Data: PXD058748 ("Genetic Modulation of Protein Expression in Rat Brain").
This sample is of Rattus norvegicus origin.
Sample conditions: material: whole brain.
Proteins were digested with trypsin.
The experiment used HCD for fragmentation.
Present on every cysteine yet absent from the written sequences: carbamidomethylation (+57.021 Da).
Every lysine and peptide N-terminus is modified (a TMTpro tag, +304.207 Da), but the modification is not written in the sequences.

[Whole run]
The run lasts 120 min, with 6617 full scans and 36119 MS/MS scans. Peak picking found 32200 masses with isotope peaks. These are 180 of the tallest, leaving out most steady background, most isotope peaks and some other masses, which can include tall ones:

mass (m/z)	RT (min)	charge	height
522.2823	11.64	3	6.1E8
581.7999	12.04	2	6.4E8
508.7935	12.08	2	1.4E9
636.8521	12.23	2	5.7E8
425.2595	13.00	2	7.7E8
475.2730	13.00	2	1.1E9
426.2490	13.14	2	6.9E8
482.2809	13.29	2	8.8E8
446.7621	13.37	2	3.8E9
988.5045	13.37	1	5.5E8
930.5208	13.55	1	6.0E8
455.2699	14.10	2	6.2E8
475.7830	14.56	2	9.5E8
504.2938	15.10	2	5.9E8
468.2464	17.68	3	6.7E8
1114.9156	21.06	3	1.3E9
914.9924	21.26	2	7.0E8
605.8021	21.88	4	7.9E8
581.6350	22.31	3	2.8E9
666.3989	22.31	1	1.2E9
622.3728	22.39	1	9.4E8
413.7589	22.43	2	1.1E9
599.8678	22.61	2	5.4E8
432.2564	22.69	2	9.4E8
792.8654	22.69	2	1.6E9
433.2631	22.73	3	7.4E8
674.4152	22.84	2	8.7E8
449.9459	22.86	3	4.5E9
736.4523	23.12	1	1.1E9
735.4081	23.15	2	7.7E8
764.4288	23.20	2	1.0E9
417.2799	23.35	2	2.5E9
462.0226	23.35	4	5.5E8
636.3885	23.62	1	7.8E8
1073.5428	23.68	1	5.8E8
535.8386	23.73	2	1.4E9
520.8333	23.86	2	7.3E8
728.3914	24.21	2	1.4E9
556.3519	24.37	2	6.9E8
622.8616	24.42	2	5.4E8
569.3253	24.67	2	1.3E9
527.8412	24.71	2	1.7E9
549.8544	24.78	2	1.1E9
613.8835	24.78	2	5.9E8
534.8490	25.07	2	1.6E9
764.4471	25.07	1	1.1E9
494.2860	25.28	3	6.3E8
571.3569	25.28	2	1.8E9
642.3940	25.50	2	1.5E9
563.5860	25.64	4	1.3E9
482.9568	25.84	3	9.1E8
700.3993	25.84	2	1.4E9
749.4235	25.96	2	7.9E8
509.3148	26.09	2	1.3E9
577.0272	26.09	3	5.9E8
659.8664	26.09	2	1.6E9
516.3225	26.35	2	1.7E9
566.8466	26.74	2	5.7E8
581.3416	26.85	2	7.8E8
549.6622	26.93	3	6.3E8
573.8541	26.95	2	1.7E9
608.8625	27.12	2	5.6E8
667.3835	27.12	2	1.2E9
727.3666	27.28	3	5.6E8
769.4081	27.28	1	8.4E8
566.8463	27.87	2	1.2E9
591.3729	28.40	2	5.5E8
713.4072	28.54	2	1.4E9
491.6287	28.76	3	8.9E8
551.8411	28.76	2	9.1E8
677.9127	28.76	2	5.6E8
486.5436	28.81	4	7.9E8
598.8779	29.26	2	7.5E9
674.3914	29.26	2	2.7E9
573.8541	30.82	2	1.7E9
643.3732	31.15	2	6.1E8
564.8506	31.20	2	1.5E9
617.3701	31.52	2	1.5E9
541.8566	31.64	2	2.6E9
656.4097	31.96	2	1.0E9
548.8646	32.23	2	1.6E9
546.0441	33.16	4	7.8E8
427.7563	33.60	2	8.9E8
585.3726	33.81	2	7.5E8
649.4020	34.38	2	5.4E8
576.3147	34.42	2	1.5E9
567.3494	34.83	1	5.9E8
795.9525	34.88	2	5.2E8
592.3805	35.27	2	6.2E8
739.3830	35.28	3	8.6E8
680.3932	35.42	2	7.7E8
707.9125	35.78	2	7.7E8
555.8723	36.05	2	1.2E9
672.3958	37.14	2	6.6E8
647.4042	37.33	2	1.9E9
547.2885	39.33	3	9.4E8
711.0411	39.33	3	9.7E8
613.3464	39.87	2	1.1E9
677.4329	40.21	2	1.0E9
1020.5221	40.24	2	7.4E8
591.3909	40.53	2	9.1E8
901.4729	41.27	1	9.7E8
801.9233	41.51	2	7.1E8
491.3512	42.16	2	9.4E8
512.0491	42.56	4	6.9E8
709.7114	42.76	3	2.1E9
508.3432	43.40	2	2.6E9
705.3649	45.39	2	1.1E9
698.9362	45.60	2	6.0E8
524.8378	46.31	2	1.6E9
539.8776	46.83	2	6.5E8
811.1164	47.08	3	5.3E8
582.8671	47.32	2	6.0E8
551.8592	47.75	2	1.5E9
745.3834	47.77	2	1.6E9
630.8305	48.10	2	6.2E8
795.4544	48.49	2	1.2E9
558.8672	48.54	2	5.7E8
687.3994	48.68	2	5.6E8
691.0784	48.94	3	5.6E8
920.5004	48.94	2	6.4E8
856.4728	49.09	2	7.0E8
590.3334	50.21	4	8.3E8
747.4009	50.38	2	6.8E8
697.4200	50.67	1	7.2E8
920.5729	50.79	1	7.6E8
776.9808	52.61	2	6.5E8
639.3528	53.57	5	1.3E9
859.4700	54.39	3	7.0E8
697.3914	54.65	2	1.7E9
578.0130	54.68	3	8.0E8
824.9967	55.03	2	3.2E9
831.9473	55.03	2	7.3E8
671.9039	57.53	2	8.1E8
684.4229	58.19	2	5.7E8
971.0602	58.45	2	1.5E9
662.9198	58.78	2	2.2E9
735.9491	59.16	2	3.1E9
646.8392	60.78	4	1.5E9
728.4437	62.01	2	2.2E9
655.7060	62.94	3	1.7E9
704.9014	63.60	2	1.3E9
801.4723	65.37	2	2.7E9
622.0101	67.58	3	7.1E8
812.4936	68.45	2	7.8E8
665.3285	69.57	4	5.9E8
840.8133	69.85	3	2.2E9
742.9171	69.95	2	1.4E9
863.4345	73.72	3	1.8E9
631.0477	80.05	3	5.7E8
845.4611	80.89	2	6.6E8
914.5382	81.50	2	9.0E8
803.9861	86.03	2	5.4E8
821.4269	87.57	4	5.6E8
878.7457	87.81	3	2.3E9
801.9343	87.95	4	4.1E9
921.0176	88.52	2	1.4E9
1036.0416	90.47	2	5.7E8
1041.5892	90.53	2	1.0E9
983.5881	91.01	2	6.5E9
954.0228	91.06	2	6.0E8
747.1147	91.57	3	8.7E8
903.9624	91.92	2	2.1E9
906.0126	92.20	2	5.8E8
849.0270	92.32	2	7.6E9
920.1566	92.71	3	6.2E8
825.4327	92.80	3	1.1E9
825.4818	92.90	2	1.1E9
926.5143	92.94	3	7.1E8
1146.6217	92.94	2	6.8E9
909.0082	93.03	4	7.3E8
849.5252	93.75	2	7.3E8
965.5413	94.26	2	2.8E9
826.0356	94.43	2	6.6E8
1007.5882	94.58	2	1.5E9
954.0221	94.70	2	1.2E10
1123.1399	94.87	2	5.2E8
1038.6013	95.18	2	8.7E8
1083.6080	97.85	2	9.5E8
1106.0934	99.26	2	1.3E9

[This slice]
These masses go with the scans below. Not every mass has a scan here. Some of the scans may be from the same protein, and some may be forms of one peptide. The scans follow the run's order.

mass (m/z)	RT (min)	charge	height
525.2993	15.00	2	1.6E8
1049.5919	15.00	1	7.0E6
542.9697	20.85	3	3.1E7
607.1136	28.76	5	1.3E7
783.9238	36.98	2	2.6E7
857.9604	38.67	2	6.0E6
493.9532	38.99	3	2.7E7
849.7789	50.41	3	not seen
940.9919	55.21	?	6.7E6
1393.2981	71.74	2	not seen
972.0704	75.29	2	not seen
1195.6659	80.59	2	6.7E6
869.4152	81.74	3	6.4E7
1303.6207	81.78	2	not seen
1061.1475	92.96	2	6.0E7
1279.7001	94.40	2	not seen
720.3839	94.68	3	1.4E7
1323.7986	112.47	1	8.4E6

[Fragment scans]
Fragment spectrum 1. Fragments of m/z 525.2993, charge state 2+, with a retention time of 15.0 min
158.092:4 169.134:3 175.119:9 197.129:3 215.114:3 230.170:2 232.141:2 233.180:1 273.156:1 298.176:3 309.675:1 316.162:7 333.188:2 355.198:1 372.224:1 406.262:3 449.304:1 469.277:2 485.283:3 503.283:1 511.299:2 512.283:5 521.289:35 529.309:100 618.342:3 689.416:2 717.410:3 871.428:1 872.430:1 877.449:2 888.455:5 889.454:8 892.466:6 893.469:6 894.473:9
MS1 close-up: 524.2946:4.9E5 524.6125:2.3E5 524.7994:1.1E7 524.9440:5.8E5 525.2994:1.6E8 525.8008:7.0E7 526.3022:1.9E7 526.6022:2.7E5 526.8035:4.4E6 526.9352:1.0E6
ID: TDPVTGR
ID confidence: 99%
Other candidates: none close
Source protein: Heterogeneous nuclear ribonucleoprotein D-like (Hnrnpdl, Q3SWU3)
Fragment assignments: y5 at 529.309, b2 at 521.289, y1 at 175.119, y3-NH3 at 316.162, y5-NH3 at 512.283, y1-NH3 at 158.092, PV-CO internal at 169.134, b4 at 717.410, PVT internal at 298.176, b3 at 618.342, PV internal at 197.129, b1 at 406.262, y2-NH3 at 215.114, y5-H2O at 511.299, y2 at 232.141, y3 at 333.188, a4 at 689.416, b2-H2O at 503.283, PVTG internal at 355.198

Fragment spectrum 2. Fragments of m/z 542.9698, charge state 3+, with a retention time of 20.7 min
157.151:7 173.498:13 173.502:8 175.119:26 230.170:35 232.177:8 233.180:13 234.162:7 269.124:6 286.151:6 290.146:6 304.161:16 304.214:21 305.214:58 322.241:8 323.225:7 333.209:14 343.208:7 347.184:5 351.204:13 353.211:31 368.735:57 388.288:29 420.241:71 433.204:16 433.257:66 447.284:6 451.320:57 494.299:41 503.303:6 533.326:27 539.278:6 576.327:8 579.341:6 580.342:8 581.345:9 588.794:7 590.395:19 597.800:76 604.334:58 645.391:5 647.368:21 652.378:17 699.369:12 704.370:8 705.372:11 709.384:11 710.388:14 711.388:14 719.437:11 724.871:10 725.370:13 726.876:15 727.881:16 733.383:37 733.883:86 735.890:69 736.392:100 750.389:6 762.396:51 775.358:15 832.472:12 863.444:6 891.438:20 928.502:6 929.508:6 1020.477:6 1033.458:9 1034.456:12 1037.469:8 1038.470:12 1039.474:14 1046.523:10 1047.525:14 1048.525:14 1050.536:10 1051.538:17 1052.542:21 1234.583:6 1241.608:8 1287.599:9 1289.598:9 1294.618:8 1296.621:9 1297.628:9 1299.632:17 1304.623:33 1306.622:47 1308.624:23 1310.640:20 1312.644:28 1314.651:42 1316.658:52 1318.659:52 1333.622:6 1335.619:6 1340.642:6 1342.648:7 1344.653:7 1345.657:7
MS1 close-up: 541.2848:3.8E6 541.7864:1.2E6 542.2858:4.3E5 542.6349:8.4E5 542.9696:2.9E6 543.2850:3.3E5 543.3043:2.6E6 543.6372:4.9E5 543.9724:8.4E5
ID: DLNDEERK
ID confidence: 99%
Other candidates: none close
Source protein: Ubiquitin conjugation factor E4 A (Ube4a, Q6P7A2)
Fragment assignments: b1 at 420.241, y4++ at 433.257, intact tag at 305.214, y7++ at 604.334, y1 at 451.320, y3++ at 368.735, b4 at 762.396, b2 at 533.326, y2++ at 304.214, b3 at 647.368, b5 at 891.438, y2-NH3 at 590.395, y3-NH3 at 719.437, b7++ at 588.794, b6 at 1020.477, a5 at 863.444, y6-NH3++ at 539.278

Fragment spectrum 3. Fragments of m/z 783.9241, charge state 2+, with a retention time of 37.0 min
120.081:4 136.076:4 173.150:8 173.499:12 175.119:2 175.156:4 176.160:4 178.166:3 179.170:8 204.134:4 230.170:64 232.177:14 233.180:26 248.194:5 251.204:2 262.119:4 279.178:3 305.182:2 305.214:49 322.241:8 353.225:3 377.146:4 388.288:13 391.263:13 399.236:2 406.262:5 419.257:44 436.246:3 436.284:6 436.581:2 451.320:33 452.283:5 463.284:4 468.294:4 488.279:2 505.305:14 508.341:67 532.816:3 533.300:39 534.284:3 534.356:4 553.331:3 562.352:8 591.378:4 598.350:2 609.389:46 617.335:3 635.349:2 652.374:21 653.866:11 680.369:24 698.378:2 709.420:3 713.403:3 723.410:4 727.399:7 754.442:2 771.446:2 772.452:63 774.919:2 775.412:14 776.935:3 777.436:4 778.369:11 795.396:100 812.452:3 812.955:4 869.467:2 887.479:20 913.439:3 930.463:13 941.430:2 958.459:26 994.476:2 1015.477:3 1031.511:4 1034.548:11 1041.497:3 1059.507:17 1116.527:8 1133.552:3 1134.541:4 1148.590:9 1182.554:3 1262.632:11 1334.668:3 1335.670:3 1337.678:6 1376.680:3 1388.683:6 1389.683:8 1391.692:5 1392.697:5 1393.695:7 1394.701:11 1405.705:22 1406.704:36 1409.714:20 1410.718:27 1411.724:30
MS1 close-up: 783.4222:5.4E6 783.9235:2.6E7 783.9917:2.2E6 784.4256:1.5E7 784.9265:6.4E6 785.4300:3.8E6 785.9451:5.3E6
ID: NNFDYTGK
ID confidence: 99%
Other candidates: none close
Source protein: Dedicator of cytokinesis 9 (Dock9, F1LSM8)
Fragment assignments: b4 at 795.396, y2 at 508.341, y4 at 772.452, intact tag at 305.214, y3 at 609.389, b1 at 419.257, b2 at 533.300, y1 at 451.320, b5 at 958.459, b3 at 680.369, a3 at 652.374, y5 at 887.479, b6 at 1059.507, precursor-NH3++ at 775.412, a2 at 505.305, a5 at 930.463, a1 at 391.263, y6 at 1034.548, b4-NH3 at 778.369, y7 at 1148.590, b7 at 1116.527, imm Y at 136.076, a6 at 1031.511, NF internal at 262.119, imm F at 120.081, NFD internal at 377.146, y3-H2O at 591.378, b6-H2O at 1041.497, y5-H2O at 869.467, y4-H2O at 754.442, precursor-H2O++ at 774.919, b5-NH3 at 941.430

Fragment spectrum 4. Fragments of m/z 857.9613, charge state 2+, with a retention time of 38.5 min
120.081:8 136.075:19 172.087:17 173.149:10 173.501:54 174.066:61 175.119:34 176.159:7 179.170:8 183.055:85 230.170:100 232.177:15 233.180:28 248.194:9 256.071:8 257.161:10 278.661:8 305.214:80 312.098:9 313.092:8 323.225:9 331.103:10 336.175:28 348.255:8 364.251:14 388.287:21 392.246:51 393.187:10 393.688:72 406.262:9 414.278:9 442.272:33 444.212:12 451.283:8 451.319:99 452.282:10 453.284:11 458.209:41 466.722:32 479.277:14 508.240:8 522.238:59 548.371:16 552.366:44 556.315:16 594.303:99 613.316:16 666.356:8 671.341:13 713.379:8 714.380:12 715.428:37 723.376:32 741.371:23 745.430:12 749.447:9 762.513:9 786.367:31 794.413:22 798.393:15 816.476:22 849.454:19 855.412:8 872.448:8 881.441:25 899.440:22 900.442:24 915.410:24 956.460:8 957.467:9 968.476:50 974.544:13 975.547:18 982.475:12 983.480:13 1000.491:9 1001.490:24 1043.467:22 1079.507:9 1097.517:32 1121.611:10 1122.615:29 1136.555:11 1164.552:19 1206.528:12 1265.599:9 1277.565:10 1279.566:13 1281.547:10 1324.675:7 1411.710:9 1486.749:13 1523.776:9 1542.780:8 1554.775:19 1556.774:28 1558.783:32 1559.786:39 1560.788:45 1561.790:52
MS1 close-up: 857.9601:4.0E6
ID: SSDFGTTYTK
ID confidence: 99%
Other candidates: none close
Source protein: Sortilin-related VPS10 domain containing receptor 2 (Sorcs2, D3ZW09)
Fragment assignments: b3 at 594.303, y1 at 451.319, intact tag at 305.214, b1 at 392.246, y2 at 552.366, y3 at 715.428, b6 isotope at 900.442, b4 at 741.371, y4 at 816.476, b6 at 899.440, imm Y at 136.075, b5 at 798.393, a1 at 364.251, b2 at 479.277, b7-H2O isotope at 983.480, y6 at 974.544, b7-H2O at 982.475, y7 at 1121.611, b7 at 1000.491, imm F at 120.081, a2 at 451.283, a4 at 713.379

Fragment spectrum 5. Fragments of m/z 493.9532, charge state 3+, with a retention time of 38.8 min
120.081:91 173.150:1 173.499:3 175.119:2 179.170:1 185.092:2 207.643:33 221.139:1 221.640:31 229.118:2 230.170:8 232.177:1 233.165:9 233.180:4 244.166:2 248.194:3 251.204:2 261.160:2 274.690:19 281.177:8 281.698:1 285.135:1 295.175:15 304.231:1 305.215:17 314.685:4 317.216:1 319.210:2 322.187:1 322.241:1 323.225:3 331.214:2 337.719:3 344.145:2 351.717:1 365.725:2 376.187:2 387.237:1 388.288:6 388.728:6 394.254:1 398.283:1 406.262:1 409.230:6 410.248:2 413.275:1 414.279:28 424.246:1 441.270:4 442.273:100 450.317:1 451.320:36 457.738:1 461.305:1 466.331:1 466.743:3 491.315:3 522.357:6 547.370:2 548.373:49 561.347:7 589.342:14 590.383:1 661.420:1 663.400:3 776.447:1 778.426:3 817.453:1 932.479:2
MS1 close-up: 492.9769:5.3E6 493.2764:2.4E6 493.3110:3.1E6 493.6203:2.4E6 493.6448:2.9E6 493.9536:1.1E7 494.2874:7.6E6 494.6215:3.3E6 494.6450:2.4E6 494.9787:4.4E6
ID: HFLDDPK
ID confidence: 99%
Other candidates: none close
Source protein: Allograft inflammatory factor 1 (Aif1, P55009)
Fragment assignments: b1 at 442.273, imm F at 120.081, y2 at 548.373, y1 at 451.320, b1++ at 221.640, a1 at 414.279, y2++ at 274.690, intact tag at 305.215, b2++ at 295.175, b2 at 589.342, FL-CO internal at 233.165, a2 at 561.347, b4++ at 409.230, y4 at 778.426, b5++ at 466.743, y3 at 663.400, FL internal at 261.160, b5 at 932.479, LDD internal at 344.145, LD internal at 229.118, FLD internal at 376.187, b4 at 817.453, b3++ at 351.717, b5-H2O++ at 457.738

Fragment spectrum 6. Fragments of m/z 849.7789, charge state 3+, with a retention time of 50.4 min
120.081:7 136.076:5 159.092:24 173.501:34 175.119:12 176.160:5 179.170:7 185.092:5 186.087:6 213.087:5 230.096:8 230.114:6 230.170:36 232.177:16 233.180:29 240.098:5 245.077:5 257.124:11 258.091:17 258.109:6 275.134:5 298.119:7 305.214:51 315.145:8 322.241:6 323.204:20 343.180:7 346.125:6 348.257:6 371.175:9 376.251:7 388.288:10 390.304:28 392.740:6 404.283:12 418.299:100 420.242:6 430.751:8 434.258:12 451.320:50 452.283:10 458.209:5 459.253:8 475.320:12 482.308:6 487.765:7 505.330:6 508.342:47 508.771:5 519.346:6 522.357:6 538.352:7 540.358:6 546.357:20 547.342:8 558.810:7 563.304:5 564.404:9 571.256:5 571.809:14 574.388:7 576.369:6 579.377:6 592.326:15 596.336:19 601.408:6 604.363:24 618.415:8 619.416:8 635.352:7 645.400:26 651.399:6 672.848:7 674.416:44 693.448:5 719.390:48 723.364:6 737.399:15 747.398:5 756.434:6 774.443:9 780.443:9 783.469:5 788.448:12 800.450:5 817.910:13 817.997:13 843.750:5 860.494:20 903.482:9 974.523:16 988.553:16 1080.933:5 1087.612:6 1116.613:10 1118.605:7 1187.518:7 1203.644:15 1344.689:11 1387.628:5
ID: IQQWQQSPCIAEEHGK
ID confidence: 99%
Other candidates: none close
Source protein: CXXC-type zinc finger protein 1 (Cxxc1, F7EKZ5)
Fragment assignments: b1 at 418.299, intact tag at 305.214, y1 at 451.320, y2 at 508.342, b3 at 674.416, a1 at 390.304, y3 at 645.400, imm W at 159.092, b2 at 546.357, y3++ at 323.204, b4 at 860.494, b5 at 988.553, y6 at 974.523, b7 at 1203.644, y9 at 1344.689, b6 at 1116.613, PCI internal at 371.175, y4 at 774.443, y5 at 903.482, y9++ at 672.848, y6++ at 487.765, y4-H2O at 756.434, y7 at 1087.612, PCIAE internal at 571.256, SPCI internal at 458.209

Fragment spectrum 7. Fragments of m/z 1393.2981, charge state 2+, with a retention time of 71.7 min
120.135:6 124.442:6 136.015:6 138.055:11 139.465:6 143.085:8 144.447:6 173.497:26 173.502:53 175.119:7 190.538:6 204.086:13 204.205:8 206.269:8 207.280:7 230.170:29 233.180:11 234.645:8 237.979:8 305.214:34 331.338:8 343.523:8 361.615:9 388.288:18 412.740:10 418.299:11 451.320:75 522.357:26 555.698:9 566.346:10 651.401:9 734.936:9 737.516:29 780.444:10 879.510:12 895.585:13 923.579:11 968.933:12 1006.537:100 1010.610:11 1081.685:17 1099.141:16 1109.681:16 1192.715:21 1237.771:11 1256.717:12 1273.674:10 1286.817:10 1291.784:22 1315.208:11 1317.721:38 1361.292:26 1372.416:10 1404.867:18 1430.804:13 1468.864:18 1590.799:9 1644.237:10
ID: KGESVM(ox)VLPTLPEEEAK
ID confidence: 99%
Other candidates: none close
Source protein: Peroxiredoxin-6 (Prdx6, O35244)
Fragment assignments: y6 at 1006.537, y1 at 451.320, y9 at 1317.721, intact tag at 305.214, b1 at 737.516, precursor-CH4SO++ at 1361.292, y2 at 522.357, b7-CH4SO at 1291.784, b6-CH4SO at 1192.715, b8-CH4SO at 1404.867, b8 at 1468.864, a5 at 1081.685, b5 at 1109.681, y10 at 1430.804, a3 at 895.585, b6 at 1256.717, b3 at 923.579, b4 at 1010.610, y4 at 780.444, b8++ at 734.936, y3 at 651.401

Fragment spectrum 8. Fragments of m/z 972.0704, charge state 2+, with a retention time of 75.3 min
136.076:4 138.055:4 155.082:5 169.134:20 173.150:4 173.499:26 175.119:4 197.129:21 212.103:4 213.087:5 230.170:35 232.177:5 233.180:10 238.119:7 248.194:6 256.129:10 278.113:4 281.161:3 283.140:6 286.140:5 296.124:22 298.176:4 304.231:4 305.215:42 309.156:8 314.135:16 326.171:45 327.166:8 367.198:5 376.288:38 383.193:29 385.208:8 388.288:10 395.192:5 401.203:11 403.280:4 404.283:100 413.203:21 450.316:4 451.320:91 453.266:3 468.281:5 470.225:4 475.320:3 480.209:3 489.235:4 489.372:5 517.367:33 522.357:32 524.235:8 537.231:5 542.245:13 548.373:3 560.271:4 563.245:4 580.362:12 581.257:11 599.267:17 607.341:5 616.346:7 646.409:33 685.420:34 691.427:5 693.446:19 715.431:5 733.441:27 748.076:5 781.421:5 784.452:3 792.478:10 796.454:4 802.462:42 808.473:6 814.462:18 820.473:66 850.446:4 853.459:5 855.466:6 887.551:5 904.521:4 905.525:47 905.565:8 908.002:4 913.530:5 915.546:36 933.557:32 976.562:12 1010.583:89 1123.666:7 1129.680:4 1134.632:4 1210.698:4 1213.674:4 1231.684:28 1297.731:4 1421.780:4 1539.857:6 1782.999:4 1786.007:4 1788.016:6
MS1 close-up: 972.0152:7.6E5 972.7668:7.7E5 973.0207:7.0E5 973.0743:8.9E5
ID: VIESSIPVEYAK
ID confidence: 99%
Other candidates: none close
Source protein: Tudor domain-containing protein 3 (Tdrd3, Q66HC1)
Fragment assignments: b1 at 404.283, y1 at 451.320, y6 at 1010.583, b5 at 820.473, PVE internal at 326.171, b5-H2O at 802.462, intact tag at 305.215, a1 at 376.288, b6-H2O at 915.546, y3 at 685.420, b2 at 517.367, b3 at 646.409, y2 at 522.357, b6 at 933.557, b4 at 733.441, PV internal at 197.129, PV-CO internal at 169.134, y4 at 814.462, a5 at 792.478, SSIP internal at 385.208, a6 at 905.565, y7 at 1123.666, y11 at 1539.857, a2 at 489.372, y5 at 913.530, b4-H2O at 715.431, SIP internal at 298.176, PVEYA internal at 560.271, b8 at 1129.680, PVEY internal at 489.235, y4-H2O at 796.454, b10 at 1421.780, y9 at 1297.731, imm Y at 136.076, y8 at 1210.698

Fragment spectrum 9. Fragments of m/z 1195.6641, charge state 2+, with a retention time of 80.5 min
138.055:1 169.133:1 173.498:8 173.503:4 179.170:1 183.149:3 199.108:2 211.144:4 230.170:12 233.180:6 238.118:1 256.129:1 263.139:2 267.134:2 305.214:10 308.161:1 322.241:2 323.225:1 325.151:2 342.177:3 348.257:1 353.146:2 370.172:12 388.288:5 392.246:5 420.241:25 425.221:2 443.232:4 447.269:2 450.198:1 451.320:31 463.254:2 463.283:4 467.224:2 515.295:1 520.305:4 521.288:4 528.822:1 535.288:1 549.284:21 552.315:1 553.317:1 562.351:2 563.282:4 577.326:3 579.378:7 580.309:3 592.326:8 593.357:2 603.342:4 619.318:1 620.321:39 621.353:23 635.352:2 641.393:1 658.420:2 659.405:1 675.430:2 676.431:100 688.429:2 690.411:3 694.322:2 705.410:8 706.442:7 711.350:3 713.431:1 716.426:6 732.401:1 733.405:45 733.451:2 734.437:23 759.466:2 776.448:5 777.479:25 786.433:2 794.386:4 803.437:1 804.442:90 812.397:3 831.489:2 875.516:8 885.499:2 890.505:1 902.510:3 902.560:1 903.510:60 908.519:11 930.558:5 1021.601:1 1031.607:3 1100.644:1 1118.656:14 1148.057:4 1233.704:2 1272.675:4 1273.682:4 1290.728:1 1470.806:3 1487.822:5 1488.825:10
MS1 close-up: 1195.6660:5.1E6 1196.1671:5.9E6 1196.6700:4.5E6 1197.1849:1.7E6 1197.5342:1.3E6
ID: DEALAVPTGNPLMTPQK
ID confidence: 99%
Other candidates: none close
Source protein: Dedicator of cytokinesis 9 (Dock9, F1LSM8)
Fragment assignments: y3 at 676.431, b5 at 804.442, b6 at 903.510, b4 at 733.405, b3 at 620.321, y1 at 451.320, b1 at 420.241, y4 at 777.479, b2 at 549.284, y7 at 1118.656, PTGN internal at 370.172, y5 at 908.519, y11 isotope at 1488.825, intact tag at 305.214, a4 at 705.410, a3 at 592.326, a6 at 875.516, y2 at 579.378, a5 at 776.448, y11 at 1487.822, a1 at 392.246, a2 at 521.288, b10 isotope at 1273.682, PL internal at 211.144, b10 at 1272.675, PLMT internal at 443.232, PTGNPL internal at 580.309, PL-CO internal at 183.149, y11-NH3 at 1470.806, y3-H2O at 658.420, y4-H2O at 759.466, PTGNP internal at 467.224, b6-H2O at 885.499, y2-NH3 at 562.351, b5-H2O at 786.433, PT internal at 199.108, y7-H2O at 1100.644, y5-H2O at 890.505, y6 at 1021.601, y3-NH3 at 659.405, PTG-H2O internal at 238.118, PTG internal at 256.129

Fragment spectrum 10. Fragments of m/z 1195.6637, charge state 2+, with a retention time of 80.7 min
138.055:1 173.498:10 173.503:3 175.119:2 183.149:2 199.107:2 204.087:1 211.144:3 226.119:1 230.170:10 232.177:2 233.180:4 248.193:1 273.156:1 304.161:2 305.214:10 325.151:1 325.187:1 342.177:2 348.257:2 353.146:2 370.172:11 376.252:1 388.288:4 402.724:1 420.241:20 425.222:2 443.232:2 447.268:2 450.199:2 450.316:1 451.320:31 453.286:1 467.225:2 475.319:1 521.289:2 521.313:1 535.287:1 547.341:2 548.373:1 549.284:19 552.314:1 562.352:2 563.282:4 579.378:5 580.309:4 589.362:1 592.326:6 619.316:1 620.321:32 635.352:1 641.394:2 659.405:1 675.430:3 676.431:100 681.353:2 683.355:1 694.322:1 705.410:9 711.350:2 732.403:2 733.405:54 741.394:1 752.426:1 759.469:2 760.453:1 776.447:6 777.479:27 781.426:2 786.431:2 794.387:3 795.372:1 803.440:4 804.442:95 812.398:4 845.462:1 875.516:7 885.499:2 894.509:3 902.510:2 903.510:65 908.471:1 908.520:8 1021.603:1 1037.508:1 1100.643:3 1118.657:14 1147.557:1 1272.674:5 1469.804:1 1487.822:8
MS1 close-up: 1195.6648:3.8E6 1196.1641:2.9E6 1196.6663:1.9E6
Same precursor as scan 9 and at about the same time. The peaks in common include that scan's y1, y2, y3, y4, y5, y6, y7 and y11.
ID: DEALAVPTGNPLMTPQK
ID confidence: 99%
Other candidates: none close
Source protein: Dedicator of cytokinesis 9 (Dock9, F1LSM8)
Fragment assignments: y3 at 676.431, b5 at 804.442, b6 at 903.510, b4 at 733.405, b3 at 620.321, y1 at 451.320, y4 at 777.479, b1 at 420.241, b2 at 549.284, y7 at 1118.657, PTGN internal at 370.172, intact tag at 305.214, a4 at 705.410, y11 at 1487.822, y5 at 908.520, a6 at 875.516, a3 at 592.326, a5 at 776.447, y2 at 579.378, b10 at 1272.674, PTGNPL internal at 580.309, PL internal at 211.144, y7-H2O at 1100.643, a2 at 521.289, PL-CO internal at 183.149, PTGNP internal at 467.225, b6-H2O at 885.499, PLMT internal at 443.232, y2-NH3 at 562.352, b5-H2O at 786.431, PT internal at 199.107, y4-H2O at 759.469, y4-NH3 at 760.453, y3-NH3 at 659.405, y6 at 1021.603, PQ internal at 226.119, NPL internal at 325.187, y11-H2O at 1469.804

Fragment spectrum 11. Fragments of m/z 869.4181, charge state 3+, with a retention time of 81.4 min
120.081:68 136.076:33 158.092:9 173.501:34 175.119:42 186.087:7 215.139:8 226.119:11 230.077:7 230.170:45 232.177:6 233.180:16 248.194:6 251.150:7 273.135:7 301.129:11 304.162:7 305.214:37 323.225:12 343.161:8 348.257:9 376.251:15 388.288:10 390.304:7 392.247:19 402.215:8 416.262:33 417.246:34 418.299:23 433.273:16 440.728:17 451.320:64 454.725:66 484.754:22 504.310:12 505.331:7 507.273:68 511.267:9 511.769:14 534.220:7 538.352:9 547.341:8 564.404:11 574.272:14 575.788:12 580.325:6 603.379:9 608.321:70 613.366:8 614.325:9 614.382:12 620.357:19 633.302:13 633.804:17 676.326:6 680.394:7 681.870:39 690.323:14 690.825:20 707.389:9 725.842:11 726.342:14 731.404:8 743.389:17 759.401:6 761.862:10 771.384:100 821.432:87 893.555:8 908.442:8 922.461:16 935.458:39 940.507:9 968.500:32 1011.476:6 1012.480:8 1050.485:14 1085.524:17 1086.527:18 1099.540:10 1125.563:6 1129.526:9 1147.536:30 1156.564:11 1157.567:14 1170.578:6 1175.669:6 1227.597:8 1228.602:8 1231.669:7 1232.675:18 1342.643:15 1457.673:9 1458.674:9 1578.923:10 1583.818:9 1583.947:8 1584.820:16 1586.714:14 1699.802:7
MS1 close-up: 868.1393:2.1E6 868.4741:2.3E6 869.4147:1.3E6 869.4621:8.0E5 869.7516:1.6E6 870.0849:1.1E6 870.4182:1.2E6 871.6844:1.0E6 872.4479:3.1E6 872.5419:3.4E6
ID: SSEYHLEDNAAYYLNDLER
ID confidence: 99%
Other candidates: none close
Source protein: Guanine nucleotide-binding protein G(z) subunit alpha (Gnaz, P19627)
Fragment assignments: b4 at 771.384, b3 at 608.321, b5++ at 454.725, y1 at 175.119, intact tag at 305.214, y3 at 417.246, imm Y at 136.076, b9++ isotope at 690.825, b1 at 392.247, y8 isotope at 1086.527, y8 at 1085.524, b8++ isotope at 633.804, a4 at 743.389, y7 at 922.461, b9++ at 690.323, y9 isotope at 1157.567, b10++ isotope at 726.342, b8++ at 633.302, b7++ at 575.788, y9 at 1156.564, b10++ at 725.842, b6++ at 511.267, y1-NH3 at 158.092, y10 isotope at 1228.602, b5 at 908.442, LND internal at 343.161, y10 at 1227.597, y2 at 304.162, y6 at 759.401, a3 at 580.325

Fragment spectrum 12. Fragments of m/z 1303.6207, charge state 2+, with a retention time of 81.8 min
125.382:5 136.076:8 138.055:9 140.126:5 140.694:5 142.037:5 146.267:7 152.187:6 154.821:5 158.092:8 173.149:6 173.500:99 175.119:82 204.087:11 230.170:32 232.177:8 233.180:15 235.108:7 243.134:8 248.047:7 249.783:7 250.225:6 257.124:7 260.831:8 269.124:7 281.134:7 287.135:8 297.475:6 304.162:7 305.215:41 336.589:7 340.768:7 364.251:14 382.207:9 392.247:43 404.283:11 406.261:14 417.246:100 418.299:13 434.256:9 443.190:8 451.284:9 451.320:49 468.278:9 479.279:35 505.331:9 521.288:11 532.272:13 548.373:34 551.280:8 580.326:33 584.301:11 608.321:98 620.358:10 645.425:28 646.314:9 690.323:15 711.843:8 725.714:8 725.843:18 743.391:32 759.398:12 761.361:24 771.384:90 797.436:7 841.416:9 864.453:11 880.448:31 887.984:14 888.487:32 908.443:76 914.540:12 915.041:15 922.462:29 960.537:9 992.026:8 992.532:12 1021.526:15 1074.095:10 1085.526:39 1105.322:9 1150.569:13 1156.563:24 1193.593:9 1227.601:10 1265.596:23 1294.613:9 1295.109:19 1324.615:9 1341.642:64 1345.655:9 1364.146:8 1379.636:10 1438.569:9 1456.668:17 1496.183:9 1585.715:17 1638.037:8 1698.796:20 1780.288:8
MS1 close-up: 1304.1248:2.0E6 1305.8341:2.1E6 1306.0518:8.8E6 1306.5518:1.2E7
The same neutral mass as scan 11, at another charge and at about the same time. Shared peaks include scan 11's y1, y2, y3, y6, y7, y8, y9 and y10.
ID: SSEYHLEDNAAYYLNDLER
ID confidence: 99%
Other candidates: none close
Source protein: Guanine nucleotide-binding protein G(z) subunit alpha (Gnaz, P19627)
Fragment assignments: y3 at 417.246, b3 at 608.321, b4 at 771.384, y1 at 175.119, b5 at 908.443, y11 at 1341.642, b1 at 392.247, intact tag at 305.215, y8 at 1085.526, b2 at 479.279, a3 at 580.326, a4 at 743.391, a5 at 880.448, y7 at 922.462, b11++ at 761.361, y9 at 1156.563, b8 at 1265.596, y14 at 1698.796, precursor-NH3++ at 1295.109, b10++ at 725.843, y13 at 1585.715, y12 at 1456.668, b6 at 1021.526, b9++ at 690.323, a1 at 364.251, b7 at 1150.569, y4 at 532.272, y6 at 759.398, b9 at 1379.636, y10 at 1227.601, precursor-H2O++ at 1294.613, a2 at 451.284, y11-NH3 at 1324.615, y5 at 646.314, imm Y at 136.076, y2-NH3 at 287.135, y1-NH3 at 158.092, LE internal at 243.134, y2 at 304.162, NAA internal at 257.124, AY internal at 235.108

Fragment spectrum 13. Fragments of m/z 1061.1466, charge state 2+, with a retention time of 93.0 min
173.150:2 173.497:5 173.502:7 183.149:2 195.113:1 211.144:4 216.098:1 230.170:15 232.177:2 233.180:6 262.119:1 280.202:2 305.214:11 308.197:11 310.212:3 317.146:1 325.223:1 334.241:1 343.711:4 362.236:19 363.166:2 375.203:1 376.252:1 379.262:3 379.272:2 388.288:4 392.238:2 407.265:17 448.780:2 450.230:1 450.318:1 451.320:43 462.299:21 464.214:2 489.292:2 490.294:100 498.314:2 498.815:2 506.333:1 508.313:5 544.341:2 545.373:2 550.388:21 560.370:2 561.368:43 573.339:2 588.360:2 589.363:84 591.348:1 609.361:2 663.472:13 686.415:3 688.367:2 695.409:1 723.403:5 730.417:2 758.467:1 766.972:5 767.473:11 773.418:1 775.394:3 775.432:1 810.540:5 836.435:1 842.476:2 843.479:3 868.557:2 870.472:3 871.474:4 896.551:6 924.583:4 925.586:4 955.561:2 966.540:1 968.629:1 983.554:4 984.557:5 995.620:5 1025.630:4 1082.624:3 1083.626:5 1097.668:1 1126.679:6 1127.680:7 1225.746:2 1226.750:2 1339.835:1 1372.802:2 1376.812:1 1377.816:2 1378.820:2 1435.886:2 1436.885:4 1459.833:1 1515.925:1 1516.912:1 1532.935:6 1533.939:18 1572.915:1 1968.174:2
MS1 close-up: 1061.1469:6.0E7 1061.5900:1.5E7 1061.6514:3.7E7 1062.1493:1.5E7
ID: GQVPPLVTTNFLVK
ID confidence: 99%
Other candidates: none close
Source protein: SEC24 homolog C, COPII coat complex component (Sec24c, A0A0G2K626)
Fragment assignments: b2 at 490.294, b3 at 589.363, a3 at 561.368, y1 at 451.320, y2 at 550.388, a2 at 462.299, b1 at 362.236, VPPL internal at 407.265, y3 at 663.472, intact tag at 305.214, PPL internal at 308.197, y7 isotope at 1127.680, y7 at 1126.679, y11 at 1532.935, b6 at 896.551, y4 at 810.540, b7 at 995.620, PPLVT internal at 508.313, y11++ at 766.972, y6 at 1025.630, y5 isotope at 925.586, y5 at 924.583, PL internal at 211.144, b4 at 686.415, PLV internal at 310.212, PL-CO internal at 183.149, PPLVTT internal at 609.361, TTNF internal at 464.214, y8 isotope at 1226.750, a6 at 868.557, y8 at 1225.746, TNF internal at 363.166, y10 at 1435.886, a1 at 334.241, NFL internal at 375.203, TN internal at 216.098, TTN internal at 317.146, PP internal at 195.113, NF internal at 262.119

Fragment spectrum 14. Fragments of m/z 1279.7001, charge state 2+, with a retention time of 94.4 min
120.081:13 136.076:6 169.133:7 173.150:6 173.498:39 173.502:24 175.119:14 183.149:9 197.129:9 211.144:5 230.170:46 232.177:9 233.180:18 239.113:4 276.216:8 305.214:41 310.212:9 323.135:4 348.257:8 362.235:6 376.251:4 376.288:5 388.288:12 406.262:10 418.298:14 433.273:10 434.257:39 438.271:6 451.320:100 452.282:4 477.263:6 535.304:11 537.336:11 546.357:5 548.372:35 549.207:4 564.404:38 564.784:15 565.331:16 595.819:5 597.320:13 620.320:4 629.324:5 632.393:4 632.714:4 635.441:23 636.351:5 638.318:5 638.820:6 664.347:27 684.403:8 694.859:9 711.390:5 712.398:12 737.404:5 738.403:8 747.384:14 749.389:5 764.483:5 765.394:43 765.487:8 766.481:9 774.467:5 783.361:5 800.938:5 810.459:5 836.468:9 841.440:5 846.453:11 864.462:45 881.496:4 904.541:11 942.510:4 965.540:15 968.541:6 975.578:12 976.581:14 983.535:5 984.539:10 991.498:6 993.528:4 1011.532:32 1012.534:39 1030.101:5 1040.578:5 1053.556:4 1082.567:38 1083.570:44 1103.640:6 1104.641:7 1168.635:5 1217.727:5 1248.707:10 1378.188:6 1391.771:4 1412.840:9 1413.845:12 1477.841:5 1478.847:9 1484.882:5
ID: ETETVFAPVIQAGM(ox)EALK
ID confidence: 99%
Other candidates: none close
Source protein: SEC24 homolog C, COPII coat complex component (Sec24c, A0A0G2K626)
Fragment assignments: y1 at 451.320, b5 at 864.462, b7 isotope at 1083.570, b4 at 765.394, intact tag at 305.214, b1 at 434.257, b6 isotope at 1012.534, b7 at 1082.567, y2 at 564.404, b6 at 1011.532, b3 at 664.347, y3 at 635.441, y7-CH4SO isotope at 976.581, b4-H2O at 747.384, imm F at 120.081, y7-CH4SO at 975.578, y11-CH4SO isotope at 1413.845, y6-CH4SO at 904.541, b2 at 535.304, b5-H2O at 846.453, a1 at 406.262, PVI internal at 310.212, y11-CH4SO at 1412.840, a5 at 836.468, y8-CH4SO isotope at 1104.641, PVIQ internal at 438.271, y6 at 968.541, y8-CH4SO at 1103.640, a4 at 737.404, a6 at 983.535, y4 at 764.483, a3 at 636.351, b6-H2O at 993.528, b10 at 1391.771

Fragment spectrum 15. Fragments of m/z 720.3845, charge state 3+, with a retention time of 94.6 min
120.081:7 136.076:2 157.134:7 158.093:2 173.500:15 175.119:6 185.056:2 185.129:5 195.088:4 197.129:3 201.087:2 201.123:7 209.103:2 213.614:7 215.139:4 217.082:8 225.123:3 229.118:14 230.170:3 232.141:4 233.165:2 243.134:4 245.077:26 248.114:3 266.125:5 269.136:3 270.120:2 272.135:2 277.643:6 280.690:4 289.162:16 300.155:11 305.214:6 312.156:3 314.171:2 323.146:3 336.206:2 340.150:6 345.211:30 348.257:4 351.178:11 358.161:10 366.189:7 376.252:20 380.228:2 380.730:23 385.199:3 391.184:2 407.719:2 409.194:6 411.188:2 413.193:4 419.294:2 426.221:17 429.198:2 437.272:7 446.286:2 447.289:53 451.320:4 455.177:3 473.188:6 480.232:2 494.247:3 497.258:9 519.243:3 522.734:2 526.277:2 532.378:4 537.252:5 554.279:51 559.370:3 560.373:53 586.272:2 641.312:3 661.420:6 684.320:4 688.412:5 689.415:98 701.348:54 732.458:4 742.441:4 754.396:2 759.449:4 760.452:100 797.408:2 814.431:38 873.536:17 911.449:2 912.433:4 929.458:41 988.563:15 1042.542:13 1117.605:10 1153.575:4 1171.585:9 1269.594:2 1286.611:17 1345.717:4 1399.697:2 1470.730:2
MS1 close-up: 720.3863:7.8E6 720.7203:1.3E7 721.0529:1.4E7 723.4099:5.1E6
ID: AALEAIDELDLFGAHGGR
ID confidence: 99%
Other candidates: none close
Source protein: Phosphorylase b kinase regulatory subunit (Phka2, A0A8I6A710)
Fragment assignments: b5 at 760.452, b4 at 689.415, y7 at 701.348, b2 at 447.289, b3 at 560.373, y6 at 554.279, y9 at 929.458, y8 at 814.431, DE internal at 245.077, b1 at 376.252, b6 at 873.536, y12 at 1286.611, y4 at 426.221, y3 at 289.162, b7 at 988.563, ID internal at 229.118, y10 at 1042.542, AID internal at 300.155, y7++ at 351.178, b8 at 1117.605, IDE internal at 358.161, y5 at 497.258, y11 at 1171.585, DE-CO internal at 217.082, AL-CO internal at 157.134, y4++ at 213.614, ID-CO internal at 201.123, imm F at 120.081, y4-NH3 at 409.194, DELD internal at 473.188, y6++ at 277.643, intact tag at 305.214, y1 at 175.119, a4 at 661.420, IDE-H2O internal at 340.150, GAH internal at 266.125, AL internal at 185.129, y6-NH3 at 537.252, HG internal at 195.088, a1 at 348.257, y9-NH3 at 912.433, a3 at 532.378, FGAH internal at 413.193, y11-H2O at 1153.575, y7-NH3 at 684.320, a5 at 732.458, b10 at 1345.717, b5-H2O at 742.441, y2 at 232.141, LE internal at 243.134, LE-CO internal at 215.139, GAHG internal at 323.146, LE-H2O internal at 225.123, a2 at 419.294, y13 at 1399.697, ALE internal at 314.171, EAID internal at 429.198, AH internal at 209.103, y14 at 1470.730, y3-NH3 at 272.135, y8++ at 407.719, y9-H2O at 911.449, y5-NH3 at 480.232, y12-NH3 at 1269.594, y1-NH3 at 158.093, y8-NH3 at 797.408, EA internal at 201.087

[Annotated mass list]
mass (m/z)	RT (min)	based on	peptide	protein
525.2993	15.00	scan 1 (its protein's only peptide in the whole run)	TDPVTGR	Hnrnpdl (rests on one peptide)
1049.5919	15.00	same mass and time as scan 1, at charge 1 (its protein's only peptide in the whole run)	TDPVTGR	Hnrnpdl (rests on one peptide)
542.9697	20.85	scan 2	DLNDEERK	Ube4a
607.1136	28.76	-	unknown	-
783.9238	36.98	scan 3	NNFDYTGK	Dock9
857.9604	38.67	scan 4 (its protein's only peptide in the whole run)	SSDFGTTYTK	Sorcs2 (rests on one peptide)
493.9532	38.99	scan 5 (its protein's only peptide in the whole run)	HFLDDPK	Aif1 (rests on one peptide)
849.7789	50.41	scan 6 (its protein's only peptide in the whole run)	IQQWQQSPCIAEEHGK	Cxxc1 (rests on one peptide)
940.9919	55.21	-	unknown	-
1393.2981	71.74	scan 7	KGESVM(ox)VLPTLPEEEAK	Prdx6
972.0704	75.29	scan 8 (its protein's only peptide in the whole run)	VIESSIPVEYAK	Tdrd3 (rests on one peptide)
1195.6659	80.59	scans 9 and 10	DEALAVPTGNPLMTPQK	Dock9
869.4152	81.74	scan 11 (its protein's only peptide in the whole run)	SSEYHLEDNAAYYLNDLER	Gnaz (rests on one peptide)
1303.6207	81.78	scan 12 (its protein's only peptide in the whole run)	SSEYHLEDNAAYYLNDLER	Gnaz (rests on one peptide)
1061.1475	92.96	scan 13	GQVPPLVTTNFLVK	Sec24c
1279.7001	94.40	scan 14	ETETVFAPVIQAGM(ox)EALK	Sec24c
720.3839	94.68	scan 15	AALEAIDELDLFGAHGGR	Phka2
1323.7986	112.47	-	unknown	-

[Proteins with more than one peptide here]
- Scans 3, 9 and 10: 2 peptides of Dedicator of cytokinesis 9 (Dock9, F1LSM8). These scans cover residues 1195-1211 and 1527-1534 of its 2116 residues.
- Scans 13 and 14: 2 peptides of SEC24 homolog C, COPII coat complex component (Sec24c, A0A0G2K626). These scans cover residues 375-388 and 638-655 of its 1118 residues.